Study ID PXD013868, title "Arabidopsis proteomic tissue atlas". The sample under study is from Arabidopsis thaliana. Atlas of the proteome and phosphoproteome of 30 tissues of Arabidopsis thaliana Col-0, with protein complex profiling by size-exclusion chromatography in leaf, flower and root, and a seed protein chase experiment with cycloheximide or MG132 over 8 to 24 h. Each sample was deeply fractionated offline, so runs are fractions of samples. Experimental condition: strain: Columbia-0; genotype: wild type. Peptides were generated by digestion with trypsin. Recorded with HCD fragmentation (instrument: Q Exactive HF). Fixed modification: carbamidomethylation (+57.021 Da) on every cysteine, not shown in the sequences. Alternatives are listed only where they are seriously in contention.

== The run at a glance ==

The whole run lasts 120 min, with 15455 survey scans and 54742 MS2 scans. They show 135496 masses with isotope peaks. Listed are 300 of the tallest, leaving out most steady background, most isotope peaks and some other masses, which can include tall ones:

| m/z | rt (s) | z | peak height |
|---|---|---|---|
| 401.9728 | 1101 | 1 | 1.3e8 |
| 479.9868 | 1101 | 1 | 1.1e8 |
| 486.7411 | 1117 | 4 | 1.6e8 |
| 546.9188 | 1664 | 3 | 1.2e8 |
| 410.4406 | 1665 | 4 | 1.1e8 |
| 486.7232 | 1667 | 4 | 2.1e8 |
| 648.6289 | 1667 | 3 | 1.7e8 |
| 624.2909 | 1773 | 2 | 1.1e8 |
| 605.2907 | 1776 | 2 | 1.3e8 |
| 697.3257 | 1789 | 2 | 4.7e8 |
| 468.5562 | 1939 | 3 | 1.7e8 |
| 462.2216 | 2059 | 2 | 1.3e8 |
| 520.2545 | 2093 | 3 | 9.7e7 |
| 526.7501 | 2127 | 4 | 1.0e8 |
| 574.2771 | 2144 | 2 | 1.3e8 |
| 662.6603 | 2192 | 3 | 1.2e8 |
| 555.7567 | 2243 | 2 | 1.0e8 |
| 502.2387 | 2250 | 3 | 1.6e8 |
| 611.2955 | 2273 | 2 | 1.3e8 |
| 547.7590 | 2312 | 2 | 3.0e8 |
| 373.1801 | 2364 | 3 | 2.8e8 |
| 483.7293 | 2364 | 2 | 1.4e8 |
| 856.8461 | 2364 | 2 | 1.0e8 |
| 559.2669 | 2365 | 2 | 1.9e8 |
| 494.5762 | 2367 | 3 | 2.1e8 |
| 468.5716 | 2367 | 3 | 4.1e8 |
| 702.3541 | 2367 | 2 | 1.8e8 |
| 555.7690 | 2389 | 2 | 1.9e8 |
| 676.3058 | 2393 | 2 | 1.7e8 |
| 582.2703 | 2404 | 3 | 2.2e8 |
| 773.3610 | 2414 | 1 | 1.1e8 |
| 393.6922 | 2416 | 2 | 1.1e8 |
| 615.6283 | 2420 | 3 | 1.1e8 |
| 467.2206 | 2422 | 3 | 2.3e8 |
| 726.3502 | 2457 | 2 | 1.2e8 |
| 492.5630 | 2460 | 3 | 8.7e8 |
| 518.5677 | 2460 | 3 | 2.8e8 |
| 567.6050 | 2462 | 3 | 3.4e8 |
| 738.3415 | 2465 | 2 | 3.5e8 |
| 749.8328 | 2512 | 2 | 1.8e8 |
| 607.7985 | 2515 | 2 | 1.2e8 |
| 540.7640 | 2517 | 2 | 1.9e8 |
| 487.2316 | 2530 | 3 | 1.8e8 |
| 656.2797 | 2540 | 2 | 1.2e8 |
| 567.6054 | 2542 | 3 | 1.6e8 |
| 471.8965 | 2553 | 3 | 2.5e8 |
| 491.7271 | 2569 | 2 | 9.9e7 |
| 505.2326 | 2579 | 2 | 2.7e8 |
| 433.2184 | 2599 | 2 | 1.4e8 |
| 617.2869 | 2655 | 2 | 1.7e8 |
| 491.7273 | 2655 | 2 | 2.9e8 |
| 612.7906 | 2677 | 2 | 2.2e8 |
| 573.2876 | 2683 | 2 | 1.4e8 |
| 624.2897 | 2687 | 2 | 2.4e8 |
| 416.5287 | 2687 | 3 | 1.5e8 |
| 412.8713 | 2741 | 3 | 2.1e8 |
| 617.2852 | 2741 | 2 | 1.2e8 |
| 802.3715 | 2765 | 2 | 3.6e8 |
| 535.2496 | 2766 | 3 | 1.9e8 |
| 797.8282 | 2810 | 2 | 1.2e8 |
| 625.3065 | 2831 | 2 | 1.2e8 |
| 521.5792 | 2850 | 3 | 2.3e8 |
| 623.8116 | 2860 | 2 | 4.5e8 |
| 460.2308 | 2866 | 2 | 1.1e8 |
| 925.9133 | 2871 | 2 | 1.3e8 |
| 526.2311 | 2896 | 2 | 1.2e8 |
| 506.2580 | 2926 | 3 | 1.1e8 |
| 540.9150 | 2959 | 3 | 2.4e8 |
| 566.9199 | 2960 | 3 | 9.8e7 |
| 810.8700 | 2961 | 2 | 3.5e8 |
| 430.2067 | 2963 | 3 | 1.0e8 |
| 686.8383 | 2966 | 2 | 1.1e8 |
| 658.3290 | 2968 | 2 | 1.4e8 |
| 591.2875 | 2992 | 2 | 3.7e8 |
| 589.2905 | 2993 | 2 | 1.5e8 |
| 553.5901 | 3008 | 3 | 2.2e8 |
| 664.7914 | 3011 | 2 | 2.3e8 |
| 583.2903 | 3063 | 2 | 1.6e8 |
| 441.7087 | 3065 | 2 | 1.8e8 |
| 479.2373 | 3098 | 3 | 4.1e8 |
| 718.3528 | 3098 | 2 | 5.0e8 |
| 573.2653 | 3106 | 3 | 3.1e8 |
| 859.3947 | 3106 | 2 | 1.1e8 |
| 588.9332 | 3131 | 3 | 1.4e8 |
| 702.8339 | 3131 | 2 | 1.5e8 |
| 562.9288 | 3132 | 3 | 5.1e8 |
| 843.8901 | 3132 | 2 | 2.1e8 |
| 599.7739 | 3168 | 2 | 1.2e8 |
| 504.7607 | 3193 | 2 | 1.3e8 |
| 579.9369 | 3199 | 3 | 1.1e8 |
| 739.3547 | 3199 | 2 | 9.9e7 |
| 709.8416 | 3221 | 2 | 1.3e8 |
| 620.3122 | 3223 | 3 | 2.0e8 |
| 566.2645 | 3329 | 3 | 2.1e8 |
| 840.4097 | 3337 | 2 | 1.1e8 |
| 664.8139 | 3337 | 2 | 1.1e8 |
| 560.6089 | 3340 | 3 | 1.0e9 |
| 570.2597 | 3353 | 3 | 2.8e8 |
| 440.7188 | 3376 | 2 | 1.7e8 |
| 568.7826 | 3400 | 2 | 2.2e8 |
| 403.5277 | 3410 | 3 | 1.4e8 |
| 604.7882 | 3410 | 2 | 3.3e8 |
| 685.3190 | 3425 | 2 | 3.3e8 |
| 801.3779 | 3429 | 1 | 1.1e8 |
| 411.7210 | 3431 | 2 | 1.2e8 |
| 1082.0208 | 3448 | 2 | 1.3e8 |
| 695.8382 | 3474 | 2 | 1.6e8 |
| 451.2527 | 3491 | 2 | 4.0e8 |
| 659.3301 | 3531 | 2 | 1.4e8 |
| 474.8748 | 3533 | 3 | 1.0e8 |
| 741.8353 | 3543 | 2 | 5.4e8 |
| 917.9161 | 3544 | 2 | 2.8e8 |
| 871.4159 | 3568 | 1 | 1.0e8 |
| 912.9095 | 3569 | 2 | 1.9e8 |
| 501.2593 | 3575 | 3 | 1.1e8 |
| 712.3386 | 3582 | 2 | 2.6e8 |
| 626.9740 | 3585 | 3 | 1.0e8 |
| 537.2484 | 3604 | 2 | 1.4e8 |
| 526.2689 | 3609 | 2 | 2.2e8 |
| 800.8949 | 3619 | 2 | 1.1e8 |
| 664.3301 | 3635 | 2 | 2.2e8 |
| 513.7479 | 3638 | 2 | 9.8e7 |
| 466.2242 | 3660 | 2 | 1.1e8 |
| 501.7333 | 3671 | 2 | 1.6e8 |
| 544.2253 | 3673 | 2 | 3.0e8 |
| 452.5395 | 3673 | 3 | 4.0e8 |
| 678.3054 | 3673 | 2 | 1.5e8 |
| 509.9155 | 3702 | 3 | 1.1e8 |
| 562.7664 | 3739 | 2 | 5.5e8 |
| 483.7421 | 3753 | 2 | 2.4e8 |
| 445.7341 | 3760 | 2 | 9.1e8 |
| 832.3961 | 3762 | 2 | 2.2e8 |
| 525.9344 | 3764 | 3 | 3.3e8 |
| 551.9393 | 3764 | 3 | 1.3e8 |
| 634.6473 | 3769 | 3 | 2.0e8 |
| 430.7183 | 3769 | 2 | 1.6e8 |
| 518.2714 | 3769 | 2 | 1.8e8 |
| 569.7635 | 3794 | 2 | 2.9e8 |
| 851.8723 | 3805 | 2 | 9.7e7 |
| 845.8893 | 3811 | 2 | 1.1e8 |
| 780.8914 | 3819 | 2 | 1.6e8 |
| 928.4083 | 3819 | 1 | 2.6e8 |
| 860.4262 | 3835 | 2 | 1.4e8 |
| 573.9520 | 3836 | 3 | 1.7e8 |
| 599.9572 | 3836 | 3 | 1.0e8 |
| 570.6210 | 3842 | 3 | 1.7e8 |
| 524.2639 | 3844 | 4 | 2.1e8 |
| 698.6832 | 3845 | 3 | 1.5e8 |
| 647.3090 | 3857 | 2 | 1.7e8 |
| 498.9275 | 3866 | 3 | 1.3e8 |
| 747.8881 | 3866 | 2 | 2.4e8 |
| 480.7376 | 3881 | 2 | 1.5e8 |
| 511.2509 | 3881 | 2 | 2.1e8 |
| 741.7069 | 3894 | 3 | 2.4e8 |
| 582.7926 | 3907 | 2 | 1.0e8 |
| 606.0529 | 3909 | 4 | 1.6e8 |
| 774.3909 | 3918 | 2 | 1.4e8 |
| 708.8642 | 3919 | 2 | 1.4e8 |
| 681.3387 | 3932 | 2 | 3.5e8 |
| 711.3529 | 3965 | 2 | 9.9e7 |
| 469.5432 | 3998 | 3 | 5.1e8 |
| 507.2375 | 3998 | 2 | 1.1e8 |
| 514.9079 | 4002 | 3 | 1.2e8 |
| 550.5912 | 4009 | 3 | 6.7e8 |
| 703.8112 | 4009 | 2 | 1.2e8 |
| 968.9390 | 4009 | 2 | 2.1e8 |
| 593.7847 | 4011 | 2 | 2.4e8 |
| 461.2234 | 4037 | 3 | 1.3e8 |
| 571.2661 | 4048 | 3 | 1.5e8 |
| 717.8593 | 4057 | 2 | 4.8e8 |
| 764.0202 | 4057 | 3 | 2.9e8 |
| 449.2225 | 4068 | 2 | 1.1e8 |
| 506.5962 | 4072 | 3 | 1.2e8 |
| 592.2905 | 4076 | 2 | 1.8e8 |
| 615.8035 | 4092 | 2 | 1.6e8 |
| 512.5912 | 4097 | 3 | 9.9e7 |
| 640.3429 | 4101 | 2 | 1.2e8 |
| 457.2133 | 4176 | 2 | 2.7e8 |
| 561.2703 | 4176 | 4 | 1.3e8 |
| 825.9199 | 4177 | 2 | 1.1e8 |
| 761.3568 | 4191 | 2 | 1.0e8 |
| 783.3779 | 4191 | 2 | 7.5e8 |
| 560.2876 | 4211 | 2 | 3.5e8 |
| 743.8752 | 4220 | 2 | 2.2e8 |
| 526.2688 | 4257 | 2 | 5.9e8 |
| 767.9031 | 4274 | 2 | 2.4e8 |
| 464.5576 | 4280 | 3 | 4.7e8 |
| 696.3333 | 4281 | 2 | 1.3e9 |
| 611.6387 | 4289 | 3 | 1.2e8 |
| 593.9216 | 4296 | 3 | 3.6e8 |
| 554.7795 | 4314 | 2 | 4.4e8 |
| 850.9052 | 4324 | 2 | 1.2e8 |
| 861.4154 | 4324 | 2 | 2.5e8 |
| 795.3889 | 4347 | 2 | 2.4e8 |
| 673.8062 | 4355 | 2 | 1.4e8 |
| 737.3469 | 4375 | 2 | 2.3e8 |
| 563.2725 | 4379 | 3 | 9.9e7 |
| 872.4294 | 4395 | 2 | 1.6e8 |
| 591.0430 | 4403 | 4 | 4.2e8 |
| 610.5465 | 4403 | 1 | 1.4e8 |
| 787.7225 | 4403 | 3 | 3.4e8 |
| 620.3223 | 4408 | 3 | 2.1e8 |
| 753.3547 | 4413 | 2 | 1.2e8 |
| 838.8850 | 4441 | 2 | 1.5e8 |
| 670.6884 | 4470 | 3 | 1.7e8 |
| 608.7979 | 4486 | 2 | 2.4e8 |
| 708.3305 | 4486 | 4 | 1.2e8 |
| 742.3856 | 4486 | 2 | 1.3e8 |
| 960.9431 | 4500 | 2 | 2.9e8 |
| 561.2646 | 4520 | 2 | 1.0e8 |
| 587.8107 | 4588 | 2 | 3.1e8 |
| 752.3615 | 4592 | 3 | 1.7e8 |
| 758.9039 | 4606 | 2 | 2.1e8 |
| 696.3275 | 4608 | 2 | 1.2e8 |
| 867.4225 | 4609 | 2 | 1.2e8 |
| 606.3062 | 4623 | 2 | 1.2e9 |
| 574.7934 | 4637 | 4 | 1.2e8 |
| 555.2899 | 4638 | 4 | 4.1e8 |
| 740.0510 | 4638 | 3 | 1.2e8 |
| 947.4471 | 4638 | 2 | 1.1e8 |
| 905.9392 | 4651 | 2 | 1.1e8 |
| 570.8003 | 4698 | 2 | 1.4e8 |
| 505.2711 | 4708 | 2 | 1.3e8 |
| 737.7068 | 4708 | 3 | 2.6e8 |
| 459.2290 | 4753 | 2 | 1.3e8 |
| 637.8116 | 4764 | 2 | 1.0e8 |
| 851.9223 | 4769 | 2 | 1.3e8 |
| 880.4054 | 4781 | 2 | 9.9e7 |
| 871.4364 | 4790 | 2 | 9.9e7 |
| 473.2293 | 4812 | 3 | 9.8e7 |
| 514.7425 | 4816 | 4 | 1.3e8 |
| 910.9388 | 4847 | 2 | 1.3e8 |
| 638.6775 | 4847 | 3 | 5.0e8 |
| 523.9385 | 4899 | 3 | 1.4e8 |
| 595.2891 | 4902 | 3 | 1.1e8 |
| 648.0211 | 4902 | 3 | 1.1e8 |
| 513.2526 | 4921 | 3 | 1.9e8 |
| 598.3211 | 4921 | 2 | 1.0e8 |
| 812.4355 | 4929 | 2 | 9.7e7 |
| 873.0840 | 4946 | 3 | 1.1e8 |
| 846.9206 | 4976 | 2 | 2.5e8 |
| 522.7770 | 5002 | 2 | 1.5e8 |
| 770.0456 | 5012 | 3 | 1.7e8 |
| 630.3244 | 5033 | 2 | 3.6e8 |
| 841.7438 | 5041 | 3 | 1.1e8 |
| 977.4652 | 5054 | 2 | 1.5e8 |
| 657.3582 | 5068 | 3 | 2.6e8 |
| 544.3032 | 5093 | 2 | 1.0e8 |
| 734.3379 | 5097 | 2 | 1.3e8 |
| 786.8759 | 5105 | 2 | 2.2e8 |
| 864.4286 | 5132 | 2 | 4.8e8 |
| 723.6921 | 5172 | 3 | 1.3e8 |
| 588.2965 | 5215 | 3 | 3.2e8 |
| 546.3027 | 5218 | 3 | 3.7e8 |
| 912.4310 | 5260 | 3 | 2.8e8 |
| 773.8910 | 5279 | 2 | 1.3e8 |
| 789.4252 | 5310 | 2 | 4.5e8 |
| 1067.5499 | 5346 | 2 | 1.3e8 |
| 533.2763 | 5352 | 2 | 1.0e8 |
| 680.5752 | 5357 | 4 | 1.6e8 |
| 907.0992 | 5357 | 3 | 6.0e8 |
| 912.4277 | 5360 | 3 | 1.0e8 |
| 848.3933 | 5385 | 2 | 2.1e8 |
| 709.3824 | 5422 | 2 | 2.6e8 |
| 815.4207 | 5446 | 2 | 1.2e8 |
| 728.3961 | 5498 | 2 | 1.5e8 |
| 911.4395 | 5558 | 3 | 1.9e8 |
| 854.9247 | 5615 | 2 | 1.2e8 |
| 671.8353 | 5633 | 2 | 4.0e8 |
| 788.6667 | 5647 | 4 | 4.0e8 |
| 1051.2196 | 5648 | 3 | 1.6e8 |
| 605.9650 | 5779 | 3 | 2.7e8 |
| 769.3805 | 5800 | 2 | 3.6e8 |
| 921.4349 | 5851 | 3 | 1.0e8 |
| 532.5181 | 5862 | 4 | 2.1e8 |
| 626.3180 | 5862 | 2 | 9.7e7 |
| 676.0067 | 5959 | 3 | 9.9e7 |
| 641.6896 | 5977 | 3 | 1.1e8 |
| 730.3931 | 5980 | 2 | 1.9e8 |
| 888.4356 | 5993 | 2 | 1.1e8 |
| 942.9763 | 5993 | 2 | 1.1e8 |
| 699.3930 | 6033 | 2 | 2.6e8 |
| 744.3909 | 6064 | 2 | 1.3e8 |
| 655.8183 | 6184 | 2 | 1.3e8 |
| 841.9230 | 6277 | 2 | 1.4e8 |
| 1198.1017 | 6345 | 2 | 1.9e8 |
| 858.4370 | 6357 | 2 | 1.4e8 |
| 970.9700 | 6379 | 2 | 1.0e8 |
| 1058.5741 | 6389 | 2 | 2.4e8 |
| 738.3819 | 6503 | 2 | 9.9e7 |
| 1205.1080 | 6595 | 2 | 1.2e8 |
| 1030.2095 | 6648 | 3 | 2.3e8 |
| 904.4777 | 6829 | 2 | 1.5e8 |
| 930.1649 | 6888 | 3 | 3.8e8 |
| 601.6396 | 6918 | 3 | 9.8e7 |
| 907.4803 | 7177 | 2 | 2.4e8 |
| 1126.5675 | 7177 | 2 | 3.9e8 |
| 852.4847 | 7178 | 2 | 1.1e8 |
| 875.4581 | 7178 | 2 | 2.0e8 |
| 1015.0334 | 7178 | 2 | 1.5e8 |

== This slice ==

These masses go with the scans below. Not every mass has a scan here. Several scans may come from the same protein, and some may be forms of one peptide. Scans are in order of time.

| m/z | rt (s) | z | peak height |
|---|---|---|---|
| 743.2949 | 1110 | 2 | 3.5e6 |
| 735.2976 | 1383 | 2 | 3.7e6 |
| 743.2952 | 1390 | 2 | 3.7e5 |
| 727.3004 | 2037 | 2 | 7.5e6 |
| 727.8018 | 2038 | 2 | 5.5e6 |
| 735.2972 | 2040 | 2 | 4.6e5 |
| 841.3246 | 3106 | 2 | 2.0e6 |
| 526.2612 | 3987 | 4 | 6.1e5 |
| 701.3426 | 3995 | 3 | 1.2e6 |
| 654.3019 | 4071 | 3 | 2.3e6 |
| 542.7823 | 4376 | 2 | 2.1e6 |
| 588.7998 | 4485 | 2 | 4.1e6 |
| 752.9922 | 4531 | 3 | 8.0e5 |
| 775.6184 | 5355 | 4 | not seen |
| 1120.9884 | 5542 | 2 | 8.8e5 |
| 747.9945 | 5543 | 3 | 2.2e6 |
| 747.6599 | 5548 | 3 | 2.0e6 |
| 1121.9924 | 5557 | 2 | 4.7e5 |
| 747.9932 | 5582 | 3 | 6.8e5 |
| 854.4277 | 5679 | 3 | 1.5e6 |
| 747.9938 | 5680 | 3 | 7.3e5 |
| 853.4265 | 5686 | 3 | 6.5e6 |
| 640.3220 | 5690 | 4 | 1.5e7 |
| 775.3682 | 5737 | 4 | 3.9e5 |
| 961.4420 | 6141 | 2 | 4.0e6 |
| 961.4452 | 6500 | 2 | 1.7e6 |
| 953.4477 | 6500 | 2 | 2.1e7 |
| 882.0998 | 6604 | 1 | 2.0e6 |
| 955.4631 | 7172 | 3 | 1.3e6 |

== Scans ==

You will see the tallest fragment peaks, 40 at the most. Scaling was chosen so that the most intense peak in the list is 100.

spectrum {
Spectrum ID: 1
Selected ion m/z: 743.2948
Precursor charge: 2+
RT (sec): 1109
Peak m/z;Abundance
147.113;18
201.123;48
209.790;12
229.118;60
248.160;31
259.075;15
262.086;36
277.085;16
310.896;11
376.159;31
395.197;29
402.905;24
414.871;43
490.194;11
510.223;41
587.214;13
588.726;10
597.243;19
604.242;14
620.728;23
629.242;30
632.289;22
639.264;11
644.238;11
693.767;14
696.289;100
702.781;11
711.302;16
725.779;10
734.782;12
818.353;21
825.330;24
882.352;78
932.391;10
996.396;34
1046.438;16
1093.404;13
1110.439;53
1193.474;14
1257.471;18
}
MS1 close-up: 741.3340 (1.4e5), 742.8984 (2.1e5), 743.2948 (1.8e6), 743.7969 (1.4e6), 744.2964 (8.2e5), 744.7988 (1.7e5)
Top hit: VEM(+15.99)NNGEGEDM(+15.99)TK
Estimated probability: 0.99
Peak identities: 696.289: y6; 882.352: y8; 229.118: b2; 1110.439: y10; 201.123: a2; 510.223: y4; 262.086: int(M(+15.99)N); 996.396: y9; 248.160: y2; 629.242: y11++; 395.197: y3; 825.330: y7; 620.728: y11-NH3++; 632.289: y6-CH4SO; 818.353: y8-CH4SO; 597.243: y11-CH4SO++; 147.113: y1; 1257.471: y11; 1046.438: y10-CH4SO; 277.085: int(EM(+15.99)); 259.075: int(EM(+15.99)-H2O); 604.242: b5; 1193.474: y11-CH4SO; 693.767: y12++; 587.214: b5-NH3; 1093.404: y10-NH3; 734.782: p-NH3++; 639.264: y5; 490.194: b4; 644.238: b6-NH3; 932.391: y9-CH4SO

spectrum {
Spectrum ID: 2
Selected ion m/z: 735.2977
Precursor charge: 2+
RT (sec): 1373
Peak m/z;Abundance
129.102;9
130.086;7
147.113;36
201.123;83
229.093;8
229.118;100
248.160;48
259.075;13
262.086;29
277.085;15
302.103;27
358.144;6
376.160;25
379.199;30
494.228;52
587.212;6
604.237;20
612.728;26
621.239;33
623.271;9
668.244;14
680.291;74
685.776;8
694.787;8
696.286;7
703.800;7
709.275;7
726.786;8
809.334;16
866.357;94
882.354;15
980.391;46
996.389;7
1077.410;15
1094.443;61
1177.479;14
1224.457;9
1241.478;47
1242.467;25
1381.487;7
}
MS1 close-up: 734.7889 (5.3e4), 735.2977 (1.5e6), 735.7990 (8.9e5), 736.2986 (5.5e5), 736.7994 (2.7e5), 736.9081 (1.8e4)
Against scan 1, the neutral mass is about 15.99 Da lighter. The peaks in common include that scan's b2, b5, y1 and y2. Moved by the same mass: scan 1's y3 to 379.199, y4 to 494.228, y5 to 623.271, y6 to 680.291, y7 to 809.334.
Top hit: VEM(+15.99)NNGEGEDMTK
Estimated probability: 0.99
Peak identities: 229.118: b2; 866.357: y8; 201.123: a2; 680.291: y6; 1094.443: y10; 494.228: y4; 248.160: y2; 1241.478: y11; 980.391: y9; 147.113: y1; 621.239: y11++; 379.199: y3; 262.086: int(M(+15.99)N); 612.728: y11-NH3++; 604.237: b5; 809.334: y7; 1077.410: y10-NH3; 277.085: int(EM(+15.99)); 1177.479: y11-CH4SO; 259.075: int(EM(+15.99)-H2O); 129.102: y1-H2O; 623.271: y5; 1224.457: y11-NH3; 726.786: p-NH3++; 229.093: int(NN); 130.086: y1-NH3; 358.144: b3-H2O; 587.212: b5-NH3

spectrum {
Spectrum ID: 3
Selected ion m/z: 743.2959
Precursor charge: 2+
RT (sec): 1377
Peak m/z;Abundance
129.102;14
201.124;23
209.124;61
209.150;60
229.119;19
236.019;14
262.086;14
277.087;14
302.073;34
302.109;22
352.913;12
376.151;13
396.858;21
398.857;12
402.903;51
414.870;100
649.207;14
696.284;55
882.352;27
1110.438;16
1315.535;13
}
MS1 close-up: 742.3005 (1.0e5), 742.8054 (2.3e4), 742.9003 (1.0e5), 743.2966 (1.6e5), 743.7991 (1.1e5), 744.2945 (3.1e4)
The same precursor as scan 1, but 4 min later. Shared peaks include scan 1's b2, y6, y8 and y10.
Top hit: VEM(+15.99)NNGEGEDM(+15.99)TK
Estimated probability: 0.90
Peak identities: 696.284: y6; 882.352: y8; 201.124: a2; 229.119: b2; 1110.438: y10; 129.102: y1-H2O; 376.151: b3

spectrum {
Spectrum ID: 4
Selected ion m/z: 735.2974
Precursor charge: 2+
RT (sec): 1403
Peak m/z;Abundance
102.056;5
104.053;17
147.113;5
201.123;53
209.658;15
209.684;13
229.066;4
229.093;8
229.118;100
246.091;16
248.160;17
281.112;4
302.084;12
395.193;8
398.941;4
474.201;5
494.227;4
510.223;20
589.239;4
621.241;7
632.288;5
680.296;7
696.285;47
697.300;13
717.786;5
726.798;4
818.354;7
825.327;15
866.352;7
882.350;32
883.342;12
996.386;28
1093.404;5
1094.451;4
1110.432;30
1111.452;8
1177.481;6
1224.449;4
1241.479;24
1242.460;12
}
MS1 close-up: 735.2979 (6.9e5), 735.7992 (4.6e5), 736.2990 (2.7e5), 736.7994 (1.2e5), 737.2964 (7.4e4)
Same precursor as scan 2. A modification may sit on another residue here, which would move the fragments between the two sites. Shared peaks include that scan's b2, y1, y2, y11 and y11++.
Top hit: VEMNNGEGEDM(+15.99)TK
Estimated probability: 0.99
Peak identities: 229.118: b2; 201.123: a2; 696.285: y6; 882.350: y8; 1110.432: y10; 996.386: y9; 1241.479: y11; 510.223: y4; 104.053: M immonium; 248.160: y2; 246.091: int(MN); 825.327: y7; 395.193: y3; 229.093: int(NN); 818.354: y8-CH4SO; 621.241: y11++; 1177.481: y11-CH4SO; 1093.404: y10-NH3; 474.201: b4; 102.056: E immonium; 147.113: y1; 632.288: y6-CH4SO; 1224.449: y11-NH3; 589.239: y11-CH4SO++

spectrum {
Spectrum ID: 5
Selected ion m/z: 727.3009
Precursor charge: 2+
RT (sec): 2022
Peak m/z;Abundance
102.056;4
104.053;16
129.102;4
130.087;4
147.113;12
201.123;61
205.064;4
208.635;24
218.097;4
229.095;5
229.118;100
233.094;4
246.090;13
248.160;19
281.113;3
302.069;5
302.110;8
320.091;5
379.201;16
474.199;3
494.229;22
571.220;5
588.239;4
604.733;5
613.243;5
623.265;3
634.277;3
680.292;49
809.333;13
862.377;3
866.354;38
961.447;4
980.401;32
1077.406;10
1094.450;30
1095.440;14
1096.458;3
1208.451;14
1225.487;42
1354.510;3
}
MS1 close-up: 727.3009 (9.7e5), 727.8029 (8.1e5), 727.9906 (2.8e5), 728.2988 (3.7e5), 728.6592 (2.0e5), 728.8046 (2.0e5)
Against scan 4, the neutral mass is about 15.99 Da lighter. The peaks in common include scan 4's b2, b4, y1 and y2. Moved by the same mass: that scan's y3 to 379.201, y4 to 494.229, y6 to 680.292, y7 to 809.333, y8 to 866.354.
Top hit: VEMNNGEGEDMTK
Estimated probability: 0.99
Peak identities: 229.118: b2; 201.123: a2; 680.292: y6; 1225.487: y11; 866.354: y8; 980.401: y9; 1094.450: y10; 494.229: y4; 248.160: y2; 379.201: y3; 104.053: M immonium; 1208.451: y11-NH3; 246.090: int(MN); 809.333: y7; 147.113: y1; 1077.406: y10-NH3; 613.243: y11++; 571.220: b5-NH3; 604.733: y11-NH3++; 218.097: int(MN-CO); 102.056: E immonium; 129.102: y1-H2O; 588.239: b5; 130.087: y1-NH3; 233.094: int(MT); 1354.510: y12; 623.265: y5; 474.199: b4

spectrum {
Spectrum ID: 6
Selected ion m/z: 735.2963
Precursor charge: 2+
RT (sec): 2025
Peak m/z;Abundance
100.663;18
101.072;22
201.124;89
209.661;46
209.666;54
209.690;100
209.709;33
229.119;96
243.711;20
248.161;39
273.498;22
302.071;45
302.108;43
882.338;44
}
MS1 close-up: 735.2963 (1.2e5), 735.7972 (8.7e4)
The same precursor as scan 4, but 10 min later. The peaks in common include scan 4's b2, y2 and y8.
Top hit: VEMNNGEGEDM(+15.99)TK
Estimated probability: 0.80
Close rivals: VEM(+15.99)NNGEGEDMTK (0.05)
The peaks do not settle the modification site.
Peak identities, taking the likeliest candidate: 229.119: b2; 201.124: a2; 882.338: y8; 248.161: y2

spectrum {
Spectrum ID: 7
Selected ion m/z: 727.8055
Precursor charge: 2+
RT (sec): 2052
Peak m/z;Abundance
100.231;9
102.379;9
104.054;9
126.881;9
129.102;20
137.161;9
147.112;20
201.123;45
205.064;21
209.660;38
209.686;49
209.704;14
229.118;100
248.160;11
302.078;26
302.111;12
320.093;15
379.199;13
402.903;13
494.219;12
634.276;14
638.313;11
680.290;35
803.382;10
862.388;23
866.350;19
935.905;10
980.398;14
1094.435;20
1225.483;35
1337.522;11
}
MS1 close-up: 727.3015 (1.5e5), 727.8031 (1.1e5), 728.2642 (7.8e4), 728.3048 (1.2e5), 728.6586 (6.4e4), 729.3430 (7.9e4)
Top hit: VEMNNGEGEDMTK picked at isotope +1
Estimated probability: 0.99
Peak identities: 229.118: b2; 201.123: a2; 680.290: y6; 1225.483: y11; 129.102: y1-H2O; 147.112: y1; 1094.435: y10; 866.350: y8; 980.398: y9; 379.199: y3; 494.219: y4; 248.160: y2; 104.054: M immonium

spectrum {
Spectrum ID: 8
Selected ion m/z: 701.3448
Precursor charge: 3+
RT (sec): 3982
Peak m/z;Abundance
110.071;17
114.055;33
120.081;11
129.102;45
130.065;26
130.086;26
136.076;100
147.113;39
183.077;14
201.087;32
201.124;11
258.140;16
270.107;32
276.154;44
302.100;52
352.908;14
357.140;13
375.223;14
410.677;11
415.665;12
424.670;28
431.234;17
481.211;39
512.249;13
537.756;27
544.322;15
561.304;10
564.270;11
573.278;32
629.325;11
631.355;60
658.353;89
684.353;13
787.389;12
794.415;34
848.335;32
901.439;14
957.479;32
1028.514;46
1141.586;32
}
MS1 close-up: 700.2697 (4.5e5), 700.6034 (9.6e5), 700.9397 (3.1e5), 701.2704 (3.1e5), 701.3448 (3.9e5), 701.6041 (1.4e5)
Top hit: EM(+15.99)EHPAHILAYYSLAGQR
Estimated probability: 0.90
Peak identities: 136.076: Y immonium; 631.355: y6; 1028.514: y9; 481.211: b8++; 794.415: y7; 1141.586: y10; 573.278: b10++; 848.335: b7; 957.479: y8; 424.670: b7++; 537.756: b9++; 431.234: y4; 110.071: H immonium; 544.322: y5; 415.665: b7-H2O++; 564.270: b10-H2O++; 201.124: int(SL)

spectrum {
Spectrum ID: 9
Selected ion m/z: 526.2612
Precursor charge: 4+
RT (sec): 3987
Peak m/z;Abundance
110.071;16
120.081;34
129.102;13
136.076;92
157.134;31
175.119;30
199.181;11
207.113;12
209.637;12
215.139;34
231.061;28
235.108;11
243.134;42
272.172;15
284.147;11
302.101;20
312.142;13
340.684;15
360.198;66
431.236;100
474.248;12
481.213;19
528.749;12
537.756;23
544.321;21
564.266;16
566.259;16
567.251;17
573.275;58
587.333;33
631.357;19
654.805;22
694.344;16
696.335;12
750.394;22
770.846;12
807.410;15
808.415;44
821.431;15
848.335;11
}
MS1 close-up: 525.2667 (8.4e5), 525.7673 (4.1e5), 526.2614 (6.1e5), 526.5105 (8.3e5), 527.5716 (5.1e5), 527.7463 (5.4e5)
The same neutral mass as scan 8, at another charge and at about the same time. The peaks in common include that scan's b7, b8++, b9++, b10++, y4, y5 and y6.
Top hit: EM(+15.99)EHPAHILAYYSLAGQR
Estimated probability: 0.90
Peak identities: 431.236: y4; 136.076: Y immonium; 360.198: y3; 573.275: b10++; 175.119: y1; 537.756: b9++; 654.805: b11++; 544.321: y5; 631.357: y6; 481.213: b8++; 110.071: H immonium; 564.266: b10-H2O++; 207.113: int(AY-CO); 528.749: b9-H2O++; 770.846: b13-H2O++; 848.335: b7; 235.108: int(AY)

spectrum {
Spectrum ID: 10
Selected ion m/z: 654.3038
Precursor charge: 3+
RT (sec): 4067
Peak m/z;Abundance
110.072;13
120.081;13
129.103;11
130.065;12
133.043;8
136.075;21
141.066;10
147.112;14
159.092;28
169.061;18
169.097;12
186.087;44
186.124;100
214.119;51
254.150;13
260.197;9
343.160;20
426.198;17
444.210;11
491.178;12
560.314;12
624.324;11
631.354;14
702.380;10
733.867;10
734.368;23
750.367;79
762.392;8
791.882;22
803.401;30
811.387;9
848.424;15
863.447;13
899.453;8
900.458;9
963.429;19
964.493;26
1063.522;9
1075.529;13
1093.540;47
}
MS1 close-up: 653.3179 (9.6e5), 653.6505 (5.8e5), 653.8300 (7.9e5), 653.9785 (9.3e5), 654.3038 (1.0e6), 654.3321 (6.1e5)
Top hit: FHHIEFWCGDATNVAR picked at isotope +1
Estimated probability: 0.90
Peak identities: 803.401: y8; 159.092: W immonium; 963.429: y9; 631.354: y6; 120.081: F immonium; 110.072: H immonium; 560.314: y5; 811.387: b6; 133.043: C(cam) immonium

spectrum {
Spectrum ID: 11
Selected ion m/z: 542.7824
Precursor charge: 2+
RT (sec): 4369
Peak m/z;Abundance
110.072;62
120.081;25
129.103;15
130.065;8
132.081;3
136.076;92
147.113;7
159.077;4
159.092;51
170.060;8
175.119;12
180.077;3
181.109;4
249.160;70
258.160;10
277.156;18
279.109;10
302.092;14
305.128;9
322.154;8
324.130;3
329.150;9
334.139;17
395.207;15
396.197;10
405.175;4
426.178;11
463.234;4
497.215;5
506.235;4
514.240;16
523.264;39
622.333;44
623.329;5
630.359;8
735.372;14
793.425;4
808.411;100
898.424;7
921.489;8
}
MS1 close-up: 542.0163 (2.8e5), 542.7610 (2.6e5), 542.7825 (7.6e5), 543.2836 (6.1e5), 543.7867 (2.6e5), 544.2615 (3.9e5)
Top hit: YLWVQGYR
Estimated probability: 0.99
Peak identities: 808.411: y6; 136.076: Y immonium; 249.160: a2; 159.092: W immonium; 622.333: y5; 523.264: y4; 277.156: b2; 395.207: y3; 175.119: y1; 396.197: y6-NH3++; 921.489: y7; 506.235: y4-NH3; 463.234: b3

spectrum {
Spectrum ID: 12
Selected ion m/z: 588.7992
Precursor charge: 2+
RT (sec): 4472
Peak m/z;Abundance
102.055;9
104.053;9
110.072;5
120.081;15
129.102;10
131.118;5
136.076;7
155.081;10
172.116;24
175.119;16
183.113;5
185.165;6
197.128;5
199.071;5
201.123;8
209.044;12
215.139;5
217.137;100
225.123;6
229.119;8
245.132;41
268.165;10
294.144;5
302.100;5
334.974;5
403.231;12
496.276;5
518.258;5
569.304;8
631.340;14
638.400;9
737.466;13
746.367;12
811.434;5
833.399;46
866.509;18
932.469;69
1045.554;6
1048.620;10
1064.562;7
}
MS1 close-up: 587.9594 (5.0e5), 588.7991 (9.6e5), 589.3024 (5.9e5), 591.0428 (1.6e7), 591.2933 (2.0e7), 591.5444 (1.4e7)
Top hit: MIVSDLDLDR
Estimated probability: 0.99
Peak identities: 217.137: a2; 932.469: y8; 833.399: y7; 245.132: b2; 175.119: y1; 631.340: y5; 746.367: y6; 403.231: y3; 104.053: M immonium; 201.123: int(DL-CO); 229.119: int(DL); 1045.554: y9; 518.258: y4

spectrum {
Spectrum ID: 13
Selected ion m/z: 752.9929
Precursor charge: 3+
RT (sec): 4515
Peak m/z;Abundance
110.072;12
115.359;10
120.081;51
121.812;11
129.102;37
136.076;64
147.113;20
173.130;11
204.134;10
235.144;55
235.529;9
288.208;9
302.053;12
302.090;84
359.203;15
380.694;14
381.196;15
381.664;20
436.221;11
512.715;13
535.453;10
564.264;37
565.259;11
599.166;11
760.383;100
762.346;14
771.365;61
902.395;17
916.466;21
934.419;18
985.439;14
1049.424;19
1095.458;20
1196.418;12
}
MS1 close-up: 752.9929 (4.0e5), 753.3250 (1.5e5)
Top hit: HVYTNM(+15.99)FDALM(+15.99)DSTYSAMK
Estimated probability: 0.90
Peak identities: 136.076: Y immonium; 120.081: F immonium; 129.102: y1-H2O; 1095.458: b9; 147.113: y1; 381.664: b6++; 1049.424: y9; 902.395: y8; 512.715: b8++; 110.072: H immonium; 436.221: y4

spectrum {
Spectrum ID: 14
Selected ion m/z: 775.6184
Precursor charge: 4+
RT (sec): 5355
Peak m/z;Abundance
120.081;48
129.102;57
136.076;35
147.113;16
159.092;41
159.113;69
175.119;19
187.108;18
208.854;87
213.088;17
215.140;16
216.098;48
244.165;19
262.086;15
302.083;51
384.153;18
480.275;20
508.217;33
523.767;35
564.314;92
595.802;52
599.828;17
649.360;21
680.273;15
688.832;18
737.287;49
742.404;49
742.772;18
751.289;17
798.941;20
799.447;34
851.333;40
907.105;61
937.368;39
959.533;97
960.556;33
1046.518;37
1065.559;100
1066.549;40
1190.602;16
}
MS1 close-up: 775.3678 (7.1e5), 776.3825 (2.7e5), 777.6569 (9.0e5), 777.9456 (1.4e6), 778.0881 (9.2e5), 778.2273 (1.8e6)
Top hit: KALDVMKPTDVVWLPYENM(+15.99)NGGDMSDR picked at isotope +2
Estimated probability: 0.90
Peak identities: 737.287: y7; 742.404: b13++; 159.092: W immonium; 851.333: y8; 136.076: Y immonium; 799.447: b14++ isotope; 508.217: y4; 649.360: b12++; 798.941: b14++; 175.119: y1; 742.772: y13-NH3++; 599.828: b11++; 751.289: y13++; 680.273: y6

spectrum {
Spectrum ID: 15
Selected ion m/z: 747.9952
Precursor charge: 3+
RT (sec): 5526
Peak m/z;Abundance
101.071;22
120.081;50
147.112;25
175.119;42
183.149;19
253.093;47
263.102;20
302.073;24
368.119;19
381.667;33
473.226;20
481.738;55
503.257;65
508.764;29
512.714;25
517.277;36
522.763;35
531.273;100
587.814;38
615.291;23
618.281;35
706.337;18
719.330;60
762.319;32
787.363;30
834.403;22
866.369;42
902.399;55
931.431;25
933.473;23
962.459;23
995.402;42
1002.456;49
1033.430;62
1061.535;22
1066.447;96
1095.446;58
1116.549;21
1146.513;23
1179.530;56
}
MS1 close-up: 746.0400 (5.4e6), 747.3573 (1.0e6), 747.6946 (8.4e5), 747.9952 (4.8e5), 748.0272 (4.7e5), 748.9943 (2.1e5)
Top hit: HVYTNM(+15.99)FDALMDSTYSAMK picked at isotope +1
Estimated probability: 0.90
Peak identities: 1033.430: y9; 1095.446: b9; 902.399: y8; 120.081: F immonium; 381.667: b6++; 762.319: b6; 787.363: y7; 147.112: y1; 512.714: b8++; 1146.513: y10; 615.291: b5

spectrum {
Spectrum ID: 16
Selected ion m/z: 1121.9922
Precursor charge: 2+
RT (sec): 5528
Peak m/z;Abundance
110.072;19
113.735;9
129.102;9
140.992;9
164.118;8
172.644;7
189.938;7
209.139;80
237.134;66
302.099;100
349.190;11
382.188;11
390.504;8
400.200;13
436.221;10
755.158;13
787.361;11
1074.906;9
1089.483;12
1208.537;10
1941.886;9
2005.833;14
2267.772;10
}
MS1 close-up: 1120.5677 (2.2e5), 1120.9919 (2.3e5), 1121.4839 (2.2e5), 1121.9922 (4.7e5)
Top hit: HVYTNM(+15.99)FDALMDSTYSAMK picked at isotope +2
Estimated probability: 0.85
Close rivals: HVYTNMFDALM(+15.99)DSTYSAMK picked at isotope +2 (0.05)
The peaks do not settle the modification site.
Peak identities, taking the likeliest candidate: 209.139: a2; 237.134: b2; 110.072: H immonium; 400.200: b3; 382.188: b3-H2O; 787.361: y7; 349.190: y3; 436.221: y4; 1208.537: b10; 129.102: y1-H2O

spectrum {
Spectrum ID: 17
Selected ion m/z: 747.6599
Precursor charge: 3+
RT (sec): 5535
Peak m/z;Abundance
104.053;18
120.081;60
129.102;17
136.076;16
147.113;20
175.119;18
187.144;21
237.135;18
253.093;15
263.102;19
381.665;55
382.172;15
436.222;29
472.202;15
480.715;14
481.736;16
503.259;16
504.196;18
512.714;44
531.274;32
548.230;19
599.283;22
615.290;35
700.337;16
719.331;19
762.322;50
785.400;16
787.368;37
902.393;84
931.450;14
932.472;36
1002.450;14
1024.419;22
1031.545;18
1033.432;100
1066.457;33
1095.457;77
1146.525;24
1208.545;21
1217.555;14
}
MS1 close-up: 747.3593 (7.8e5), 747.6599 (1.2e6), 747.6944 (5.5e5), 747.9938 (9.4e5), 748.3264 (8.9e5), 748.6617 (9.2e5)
Compared with scan 13, this peptide measures about 16.00 Da lighter. The peaks in common include that scan's b6++, b8++, b9, y1, y4 and y8. Moved by the same mass: that scan's y9 to 1033.432.
Top hit: HVYTNM(+15.99)FDALMDSTYSAMK
Estimated probability: 0.99
Peak identities: 1033.432: y9; 902.393: y8; 1095.457: b9; 120.081: F immonium; 381.665: b6++; 762.322: b6; 512.714: b8++; 787.368: y7; 615.290: b5; 436.222: y4; 1146.525: y10; 1024.419: b8; 599.283: y5; 1208.545: b10; 147.113: y1; 263.102: int(FD); 548.230: b9++; 104.053: M immonium; 237.135: b2; 504.196: b8-NH3++; 129.102: y1-H2O; 700.337: y6; 136.076: Y immonium; 1217.555: y11

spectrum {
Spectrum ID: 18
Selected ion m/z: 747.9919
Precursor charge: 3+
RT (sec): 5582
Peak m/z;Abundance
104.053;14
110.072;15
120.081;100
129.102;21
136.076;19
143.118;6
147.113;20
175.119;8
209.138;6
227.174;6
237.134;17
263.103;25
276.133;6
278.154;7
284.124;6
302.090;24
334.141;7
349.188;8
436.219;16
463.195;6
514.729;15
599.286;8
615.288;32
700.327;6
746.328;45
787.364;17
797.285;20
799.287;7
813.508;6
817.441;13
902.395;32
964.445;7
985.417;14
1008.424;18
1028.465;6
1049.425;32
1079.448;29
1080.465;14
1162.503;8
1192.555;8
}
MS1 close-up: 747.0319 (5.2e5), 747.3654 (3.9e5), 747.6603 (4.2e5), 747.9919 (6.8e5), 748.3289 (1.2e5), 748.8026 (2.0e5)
Top hit: HVYTNMFDALM(+15.99)DSTYSAMK picked at isotope +1
Estimated probability: 0.99
Peak identities: 120.081: F immonium; 746.328: b6; 615.288: b5; 1049.425: y9; 902.395: y8; 1079.448: b9; 263.103: int(FD); 129.102: y1-H2O; 147.113: y1; 136.076: Y immonium; 1008.424: b8; 237.134: b2; 787.364: y7; 436.219: y4; 110.072: H immonium; 104.053: M immonium; 1162.503: y10; 1192.555: b10; 599.286: y5; 349.188: y3; 278.154: y2; 334.141: int(FDA); 209.138: a2; 700.327: y6

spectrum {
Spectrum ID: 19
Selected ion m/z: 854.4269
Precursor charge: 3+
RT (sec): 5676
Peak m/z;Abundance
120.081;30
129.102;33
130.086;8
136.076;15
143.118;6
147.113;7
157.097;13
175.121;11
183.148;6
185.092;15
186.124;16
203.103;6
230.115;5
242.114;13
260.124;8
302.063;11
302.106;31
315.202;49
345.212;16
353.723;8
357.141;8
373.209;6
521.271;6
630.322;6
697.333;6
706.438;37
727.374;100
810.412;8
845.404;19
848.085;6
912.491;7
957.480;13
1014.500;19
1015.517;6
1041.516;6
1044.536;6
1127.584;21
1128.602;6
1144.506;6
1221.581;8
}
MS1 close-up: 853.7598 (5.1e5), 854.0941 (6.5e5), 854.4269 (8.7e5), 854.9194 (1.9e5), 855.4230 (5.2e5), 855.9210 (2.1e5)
Top hit: RFETYIFGLFNEEGKPGPTAER picked at isotope +3
Estimated probability: 0.70
Close rivals: RFETYIFGLFN(+0.98)EEGKPGPTAER picked at isotope +2 (0.20)
The 1 Da shift has two readings: isotope or deamidation.
Peak identities, taking the likeliest candidate: 727.374: y7; 120.081: F immonium; 1127.584: b9; 1014.500: b8; 186.124: int(GK); 136.076: Y immonium; 957.480: b7; 175.121: y1; 810.412: b6; 912.491: y9; 630.322: y6; 1041.516: y10; 521.271: y10++; 697.333: b5; 230.115: y4-NH3++

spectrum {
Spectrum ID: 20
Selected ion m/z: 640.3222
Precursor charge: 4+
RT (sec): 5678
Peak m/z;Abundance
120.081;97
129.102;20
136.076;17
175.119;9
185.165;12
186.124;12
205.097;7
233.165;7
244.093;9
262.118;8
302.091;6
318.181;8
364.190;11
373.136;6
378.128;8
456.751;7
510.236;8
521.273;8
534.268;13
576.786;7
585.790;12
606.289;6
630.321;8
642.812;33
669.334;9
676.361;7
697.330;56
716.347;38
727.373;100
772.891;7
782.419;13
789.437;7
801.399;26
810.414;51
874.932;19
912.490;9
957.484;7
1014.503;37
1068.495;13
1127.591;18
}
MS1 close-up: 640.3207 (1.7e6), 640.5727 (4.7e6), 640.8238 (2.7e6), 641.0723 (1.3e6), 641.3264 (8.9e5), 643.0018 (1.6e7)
Top hit: RFETYIFGLFNEEGKPGPTAER
Estimated probability: 0.99
Peak identities: 727.373: y7; 120.081: F immonium; 697.330: b5; 810.414: b6; 716.347: y13++; 1014.503: b8; 642.812: y12++; 801.399: y15++; 874.932: y16++; 1127.591: b9; 136.076: Y immonium; 534.268: b4; 782.419: a6; 585.790: y11++; 186.124: int(GK); 364.190: y7++; 175.119: y1; 912.490: y9; 244.093: int(NE); 669.334: a5; 521.273: y10++; 630.321: y6; 262.118: int(FN); 318.181: int(IFG); 576.786: y11-H2O++; 772.891: y14++; 205.097: int(FG); 456.751: y9++; 957.484: b7; 373.136: int(NEE)

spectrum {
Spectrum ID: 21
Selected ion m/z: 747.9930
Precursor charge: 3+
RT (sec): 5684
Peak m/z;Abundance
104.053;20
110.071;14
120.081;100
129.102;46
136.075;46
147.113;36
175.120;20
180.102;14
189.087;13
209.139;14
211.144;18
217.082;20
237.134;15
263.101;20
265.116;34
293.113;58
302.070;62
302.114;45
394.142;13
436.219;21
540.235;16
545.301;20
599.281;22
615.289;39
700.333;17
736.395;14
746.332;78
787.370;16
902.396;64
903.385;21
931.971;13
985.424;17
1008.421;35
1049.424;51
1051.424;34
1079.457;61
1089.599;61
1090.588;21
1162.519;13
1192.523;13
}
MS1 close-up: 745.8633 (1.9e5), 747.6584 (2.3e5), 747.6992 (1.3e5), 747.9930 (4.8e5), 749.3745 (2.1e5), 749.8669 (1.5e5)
Top hit: HVYTNMFDALM(+15.99)DSTYSAMK picked at isotope +1
Estimated probability: 0.99
Peak identities: 120.081: F immonium; 746.332: b6; 902.396: y8; 1079.457: b9; 1049.424: y9; 129.102: y1-H2O; 136.075: Y immonium; 615.289: b5; 147.113: y1; 1008.421: b8; 265.116: int(YT); 599.281: y5; 436.219: y4; 903.385: b15++; 263.101: int(FD); 104.053: M immonium; 700.333: y6; 985.424: y9-CH4SO; 540.235: b9++; 787.370: y7; 237.134: b2; 110.071: H immonium; 209.139: a2; 1192.523: b10; 394.142: int(MFD); 189.087: int(ST); 1162.519: y10

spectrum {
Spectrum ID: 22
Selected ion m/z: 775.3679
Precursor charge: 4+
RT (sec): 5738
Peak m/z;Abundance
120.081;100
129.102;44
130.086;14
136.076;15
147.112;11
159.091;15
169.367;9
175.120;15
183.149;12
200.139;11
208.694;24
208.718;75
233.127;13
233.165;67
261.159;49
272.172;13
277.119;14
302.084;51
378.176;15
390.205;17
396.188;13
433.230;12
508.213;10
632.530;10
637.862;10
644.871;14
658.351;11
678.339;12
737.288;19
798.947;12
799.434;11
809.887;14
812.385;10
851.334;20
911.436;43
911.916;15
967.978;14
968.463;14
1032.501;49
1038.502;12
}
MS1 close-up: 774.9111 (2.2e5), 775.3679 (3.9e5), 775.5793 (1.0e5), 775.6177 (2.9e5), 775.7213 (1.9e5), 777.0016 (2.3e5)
Top hit: KALDVMKPTDVVWLPYENM(+15.99)NGGDMSDR picked at isotope +1
Estimated probability: 0.85
Close rivals: something else (0.15)
Peak identities: 851.334: y8; 737.288: y7; 159.091: W immonium; 175.120: y1; 136.076: Y immonium; 798.947: b14++; 200.139: b2; 658.351: b6; 508.213: y4

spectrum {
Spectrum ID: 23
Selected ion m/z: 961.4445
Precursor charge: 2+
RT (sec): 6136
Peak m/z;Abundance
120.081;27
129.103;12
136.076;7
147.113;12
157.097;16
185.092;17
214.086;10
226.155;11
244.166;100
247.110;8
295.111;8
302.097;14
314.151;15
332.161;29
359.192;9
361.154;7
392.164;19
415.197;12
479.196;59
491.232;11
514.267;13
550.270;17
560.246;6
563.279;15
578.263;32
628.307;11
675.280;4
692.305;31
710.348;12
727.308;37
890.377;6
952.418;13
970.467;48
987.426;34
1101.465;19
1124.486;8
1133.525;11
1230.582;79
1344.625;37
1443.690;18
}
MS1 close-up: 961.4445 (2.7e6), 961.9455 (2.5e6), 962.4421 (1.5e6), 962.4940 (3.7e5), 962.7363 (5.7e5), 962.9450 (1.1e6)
Top hit: SPFM(+15.99)VNPYPYFGFDPK
Estimated probability: 0.99
Peak identities: 244.166: y2; 1230.582: y10; 479.196: b4; 970.467: y8; 727.308: int(PYFGFD); 1344.625: y11; 578.263: b5; 692.305: b6; 332.161: b3; 120.081: F immonium; 392.164: int(PFM(+15.99)); 1443.690: y12; 185.092: b2; 550.270: a5; 157.097: a2; 314.151: b3-H2O; 563.279: y5; 514.267: b5-CH4SO; 952.418: b8; 415.197: b4-CH4SO; 710.348: y6; 129.103: y1-H2O; 147.113: y1; 491.232: int(PFM(+15.99)V); 1133.525: y9; 628.307: b6-CH4SO; 226.155: y2-H2O; 359.192: y3; 295.111: int(FM(+15.99)); 247.110: int(M(+15.99)V); 361.154: int(M(+15.99)VN); 136.076: Y immonium; 675.280: b6-NH3

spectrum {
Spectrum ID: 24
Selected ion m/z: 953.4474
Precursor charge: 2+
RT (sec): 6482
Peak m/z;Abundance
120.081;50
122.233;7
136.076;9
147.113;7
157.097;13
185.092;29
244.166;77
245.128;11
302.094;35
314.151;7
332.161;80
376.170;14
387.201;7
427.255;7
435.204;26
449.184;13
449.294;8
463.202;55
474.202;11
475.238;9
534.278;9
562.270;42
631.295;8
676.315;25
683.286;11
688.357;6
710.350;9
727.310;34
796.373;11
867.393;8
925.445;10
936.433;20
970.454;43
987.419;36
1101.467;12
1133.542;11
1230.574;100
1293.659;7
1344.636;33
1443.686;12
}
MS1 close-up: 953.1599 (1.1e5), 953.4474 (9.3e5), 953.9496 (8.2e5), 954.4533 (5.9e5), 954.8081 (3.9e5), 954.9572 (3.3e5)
Compared with scan 23, the neutral mass is about 15.99 Da lighter. Recurring here: scan 23's y1, y2, y6, y8, y9, y10, y11 and y12. Shifted by that mass: scan 23's b4 to 463.202, b5 to 562.270, b6 to 676.315, b8 to 936.433.
Top hit: SPFMVNPYPYFGFDPK
Estimated probability: 0.98
Peak identities: 1230.574: y10; 332.161: b3; 244.166: y2; 463.202: b4; 120.081: F immonium; 970.454: y8; 562.270: b5; 727.310: int(PYFGFD); 1344.636: y11; 185.092: b2; 435.204: a4; 676.315: b6; 936.433: b8; 376.170: int(PFM); 157.097: a2; 1443.686: y12; 1133.542: y9; 245.128: int(PF); 136.076: Y immonium; 475.238: int(PFMV); 710.350: y6; 534.278: a5; 314.151: b3-H2O; 147.113: y1

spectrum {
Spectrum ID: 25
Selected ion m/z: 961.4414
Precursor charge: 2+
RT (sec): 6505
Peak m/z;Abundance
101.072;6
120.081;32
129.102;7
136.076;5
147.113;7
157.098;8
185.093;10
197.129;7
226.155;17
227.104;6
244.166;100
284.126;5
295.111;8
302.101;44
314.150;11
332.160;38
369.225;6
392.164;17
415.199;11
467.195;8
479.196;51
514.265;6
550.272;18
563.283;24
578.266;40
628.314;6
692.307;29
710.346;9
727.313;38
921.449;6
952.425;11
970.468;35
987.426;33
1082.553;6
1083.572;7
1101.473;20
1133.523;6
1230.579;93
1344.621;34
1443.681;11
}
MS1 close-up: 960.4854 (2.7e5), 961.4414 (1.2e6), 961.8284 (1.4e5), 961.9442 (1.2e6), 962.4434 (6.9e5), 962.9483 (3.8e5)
The same precursor as scan 23, but 6 min later. Shared peaks include that scan's y2, y5, y6, y8, y9, y10, y11 and y12.
Top hit: SPFM(+15.99)VNPYPYFGFDPK
Estimated probability: 0.99
Peak identities: 244.166: y2; 1230.579: y10; 479.196: b4; 578.266: b5; 727.313: int(PYFGFD); 332.160: b3; 970.468: y8; 1344.621: y11; 120.081: F immonium; 692.307: b6; 563.283: y5; 550.272: a5; 226.155: y2-H2O; 392.164: int(PFM(+15.99)); 1443.681: y12; 415.199: b4-CH4SO; 314.150: b3-H2O; 952.425: b8; 185.093: b2; 710.346: y6; 467.195: int(FGFD); 295.111: int(FM(+15.99)); 157.098: a2; 147.113: y1; 129.102: y1-H2O; 1133.523: y9; 628.314: b6-CH4SO; 514.265: b5-CH4SO; 136.076: Y immonium

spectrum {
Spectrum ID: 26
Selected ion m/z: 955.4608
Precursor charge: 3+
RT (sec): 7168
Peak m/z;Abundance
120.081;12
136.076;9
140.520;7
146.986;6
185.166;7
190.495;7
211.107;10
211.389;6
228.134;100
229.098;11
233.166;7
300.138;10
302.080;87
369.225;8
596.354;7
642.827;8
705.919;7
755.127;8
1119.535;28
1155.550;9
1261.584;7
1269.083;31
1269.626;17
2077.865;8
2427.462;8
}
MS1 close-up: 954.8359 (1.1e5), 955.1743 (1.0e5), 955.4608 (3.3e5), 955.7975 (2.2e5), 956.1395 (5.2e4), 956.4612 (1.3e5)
Top hit: INVPMAPEVGLYLDECFFTSYNKR picked at isotope +1
Estimated probability: 0.60
Close rivals: something else (0.40)
Peak identities: 228.134: b2; 1269.083: y21++; 1119.535: y18++; 120.081: F immonium; 229.098: int(PM); 211.107: b2-NH3; 300.138: int(PMA); 136.076: Y immonium

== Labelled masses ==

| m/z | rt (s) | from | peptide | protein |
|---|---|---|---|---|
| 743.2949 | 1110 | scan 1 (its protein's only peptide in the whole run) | VEM(+15.99)NNGEGEDM(+15.99)TK | Pseudouridine synthase I TruA alpha/beta domain-containing protein (A0A654EMB0) (rests on one peptide) |
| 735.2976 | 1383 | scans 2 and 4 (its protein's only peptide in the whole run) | VEMNNGEGEDM(+15.99)TK | Pseudouridine synthase I TruA alpha/beta domain-containing protein (A0A654EMB0) (rests on one peptide) |
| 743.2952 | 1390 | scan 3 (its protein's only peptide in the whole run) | VEM(+15.99)NNGEGEDM(+15.99)TK | Pseudouridine synthase I TruA alpha/beta domain-containing protein (A0A654EMB0) (rests on one peptide) |
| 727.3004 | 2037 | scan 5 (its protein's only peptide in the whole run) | VEMNNGEGEDMTK | Pseudouridine synthase I TruA alpha/beta domain-containing protein (A0A654EMB0) (rests on one peptide) |
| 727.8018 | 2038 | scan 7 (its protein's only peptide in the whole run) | VEMNNGEGEDMTK picked at isotope +1 | Pseudouridine synthase I TruA alpha/beta domain-containing protein (A0A654EMB0) (rests on one peptide) |
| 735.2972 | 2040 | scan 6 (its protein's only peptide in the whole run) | VEMNNGEGEDM(+15.99)TK (site uncertain) | Pseudouridine synthase I TruA alpha/beta domain-containing protein (A0A654EMB0) (rests on one peptide) |
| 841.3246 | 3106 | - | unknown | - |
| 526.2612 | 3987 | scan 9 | EM(+15.99)EHPAHILAYYSLAGQR | COI1 |
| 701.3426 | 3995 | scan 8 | EM(+15.99)EHPAHILAYYSLAGQR | COI1 |
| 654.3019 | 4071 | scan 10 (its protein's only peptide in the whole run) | FHHIEFWCGDATNVAR picked at isotope +1 | HPD (rests on one peptide) |
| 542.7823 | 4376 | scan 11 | YLWVQGYR | COI1 |
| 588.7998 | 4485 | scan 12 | MIVSDLDLDR | COI1 |
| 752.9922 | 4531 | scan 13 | HVYTNM(+15.99)FDALM(+15.99)DSTYSAMK | glucan endo-1,3-beta-D-glucosidase (A0A178VAF7) |
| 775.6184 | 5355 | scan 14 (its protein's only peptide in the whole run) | KALDVMKPTDVVWLPYENM(+15.99)NGGDMSDR picked at isotope +2 | At2g04865 (rests on one peptide) |
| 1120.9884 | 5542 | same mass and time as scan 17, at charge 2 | HVYTNM(+15.99)FDALMDSTYSAMK | glucan endo-1,3-beta-D-glucosidase (A0A178VAF7) |
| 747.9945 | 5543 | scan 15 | HVYTNM(+15.99)FDALMDSTYSAMK picked at isotope +1 | glucan endo-1,3-beta-D-glucosidase (A0A178VAF7) |
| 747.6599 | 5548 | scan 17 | HVYTNM(+15.99)FDALMDSTYSAMK | glucan endo-1,3-beta-D-glucosidase (A0A178VAF7) |
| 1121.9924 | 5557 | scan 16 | HVYTNM(+15.99)FDALMDSTYSAMK picked at isotope +2 (site uncertain) | glucan endo-1,3-beta-D-glucosidase (A0A178VAF7) |
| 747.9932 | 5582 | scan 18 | HVYTNMFDALM(+15.99)DSTYSAMK picked at isotope +1 | glucan endo-1,3-beta-D-glucosidase (A0A178VAF7) |
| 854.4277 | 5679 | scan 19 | RFETYIFGLFNEEGKPGPTAER picked at isotope +3 (uncertain) | glucan endo-1,3-beta-D-glucosidase (A0A178VAF7) |
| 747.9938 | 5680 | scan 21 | HVYTNMFDALM(+15.99)DSTYSAMK picked at isotope +1 | glucan endo-1,3-beta-D-glucosidase (A0A178VAF7) |
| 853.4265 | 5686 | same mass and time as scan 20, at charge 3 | RFETYIFGLFNEEGKPGPTAER | glucan endo-1,3-beta-D-glucosidase (A0A178VAF7) |
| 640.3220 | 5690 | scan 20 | RFETYIFGLFNEEGKPGPTAER | glucan endo-1,3-beta-D-glucosidase (A0A178VAF7) |
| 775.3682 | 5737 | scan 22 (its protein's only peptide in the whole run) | KALDVMKPTDVVWLPYENM(+15.99)NGGDMSDR picked at isotope +1 | At2g04865 (rests on one peptide) |
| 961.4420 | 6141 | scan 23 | SPFM(+15.99)VNPYPYFGFDPK | glucan endo-1,3-beta-D-glucosidase (A0A178VAF7) |
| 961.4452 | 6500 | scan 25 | SPFM(+15.99)VNPYPYFGFDPK | glucan endo-1,3-beta-D-glucosidase (A0A178VAF7) |
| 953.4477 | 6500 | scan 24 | SPFMVNPYPYFGFDPK | glucan endo-1,3-beta-D-glucosidase (A0A178VAF7) |
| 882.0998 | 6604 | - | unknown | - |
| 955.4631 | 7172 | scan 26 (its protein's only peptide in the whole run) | INVPMAPEVGLYLDECFFTSYNKR picked at isotope +1 (uncertain) | Pseudouridine synthase I TruA alpha/beta domain-containing protein (A0A654EMB0), if the peptide is right (rests on one peptide) |

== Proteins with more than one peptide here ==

- Scans 8, 9, 11 and 12: 3 peptides of Coronatine-insensitive protein 1 (COI1, O04197). These scans cover residues 122-131, 517-524 and 561-578 of its 592 residues.
- Scans 13, 15, 16, 17, 18, 19, 20, 21, 23, 24 and 25: 3 peptides of glucan endo-1,3-beta-D-glucosidase (AXX17_At3g50020, A0A178VAF7). These scans cover residues 198-213, 234-252 and 305-326 of its 449 residues.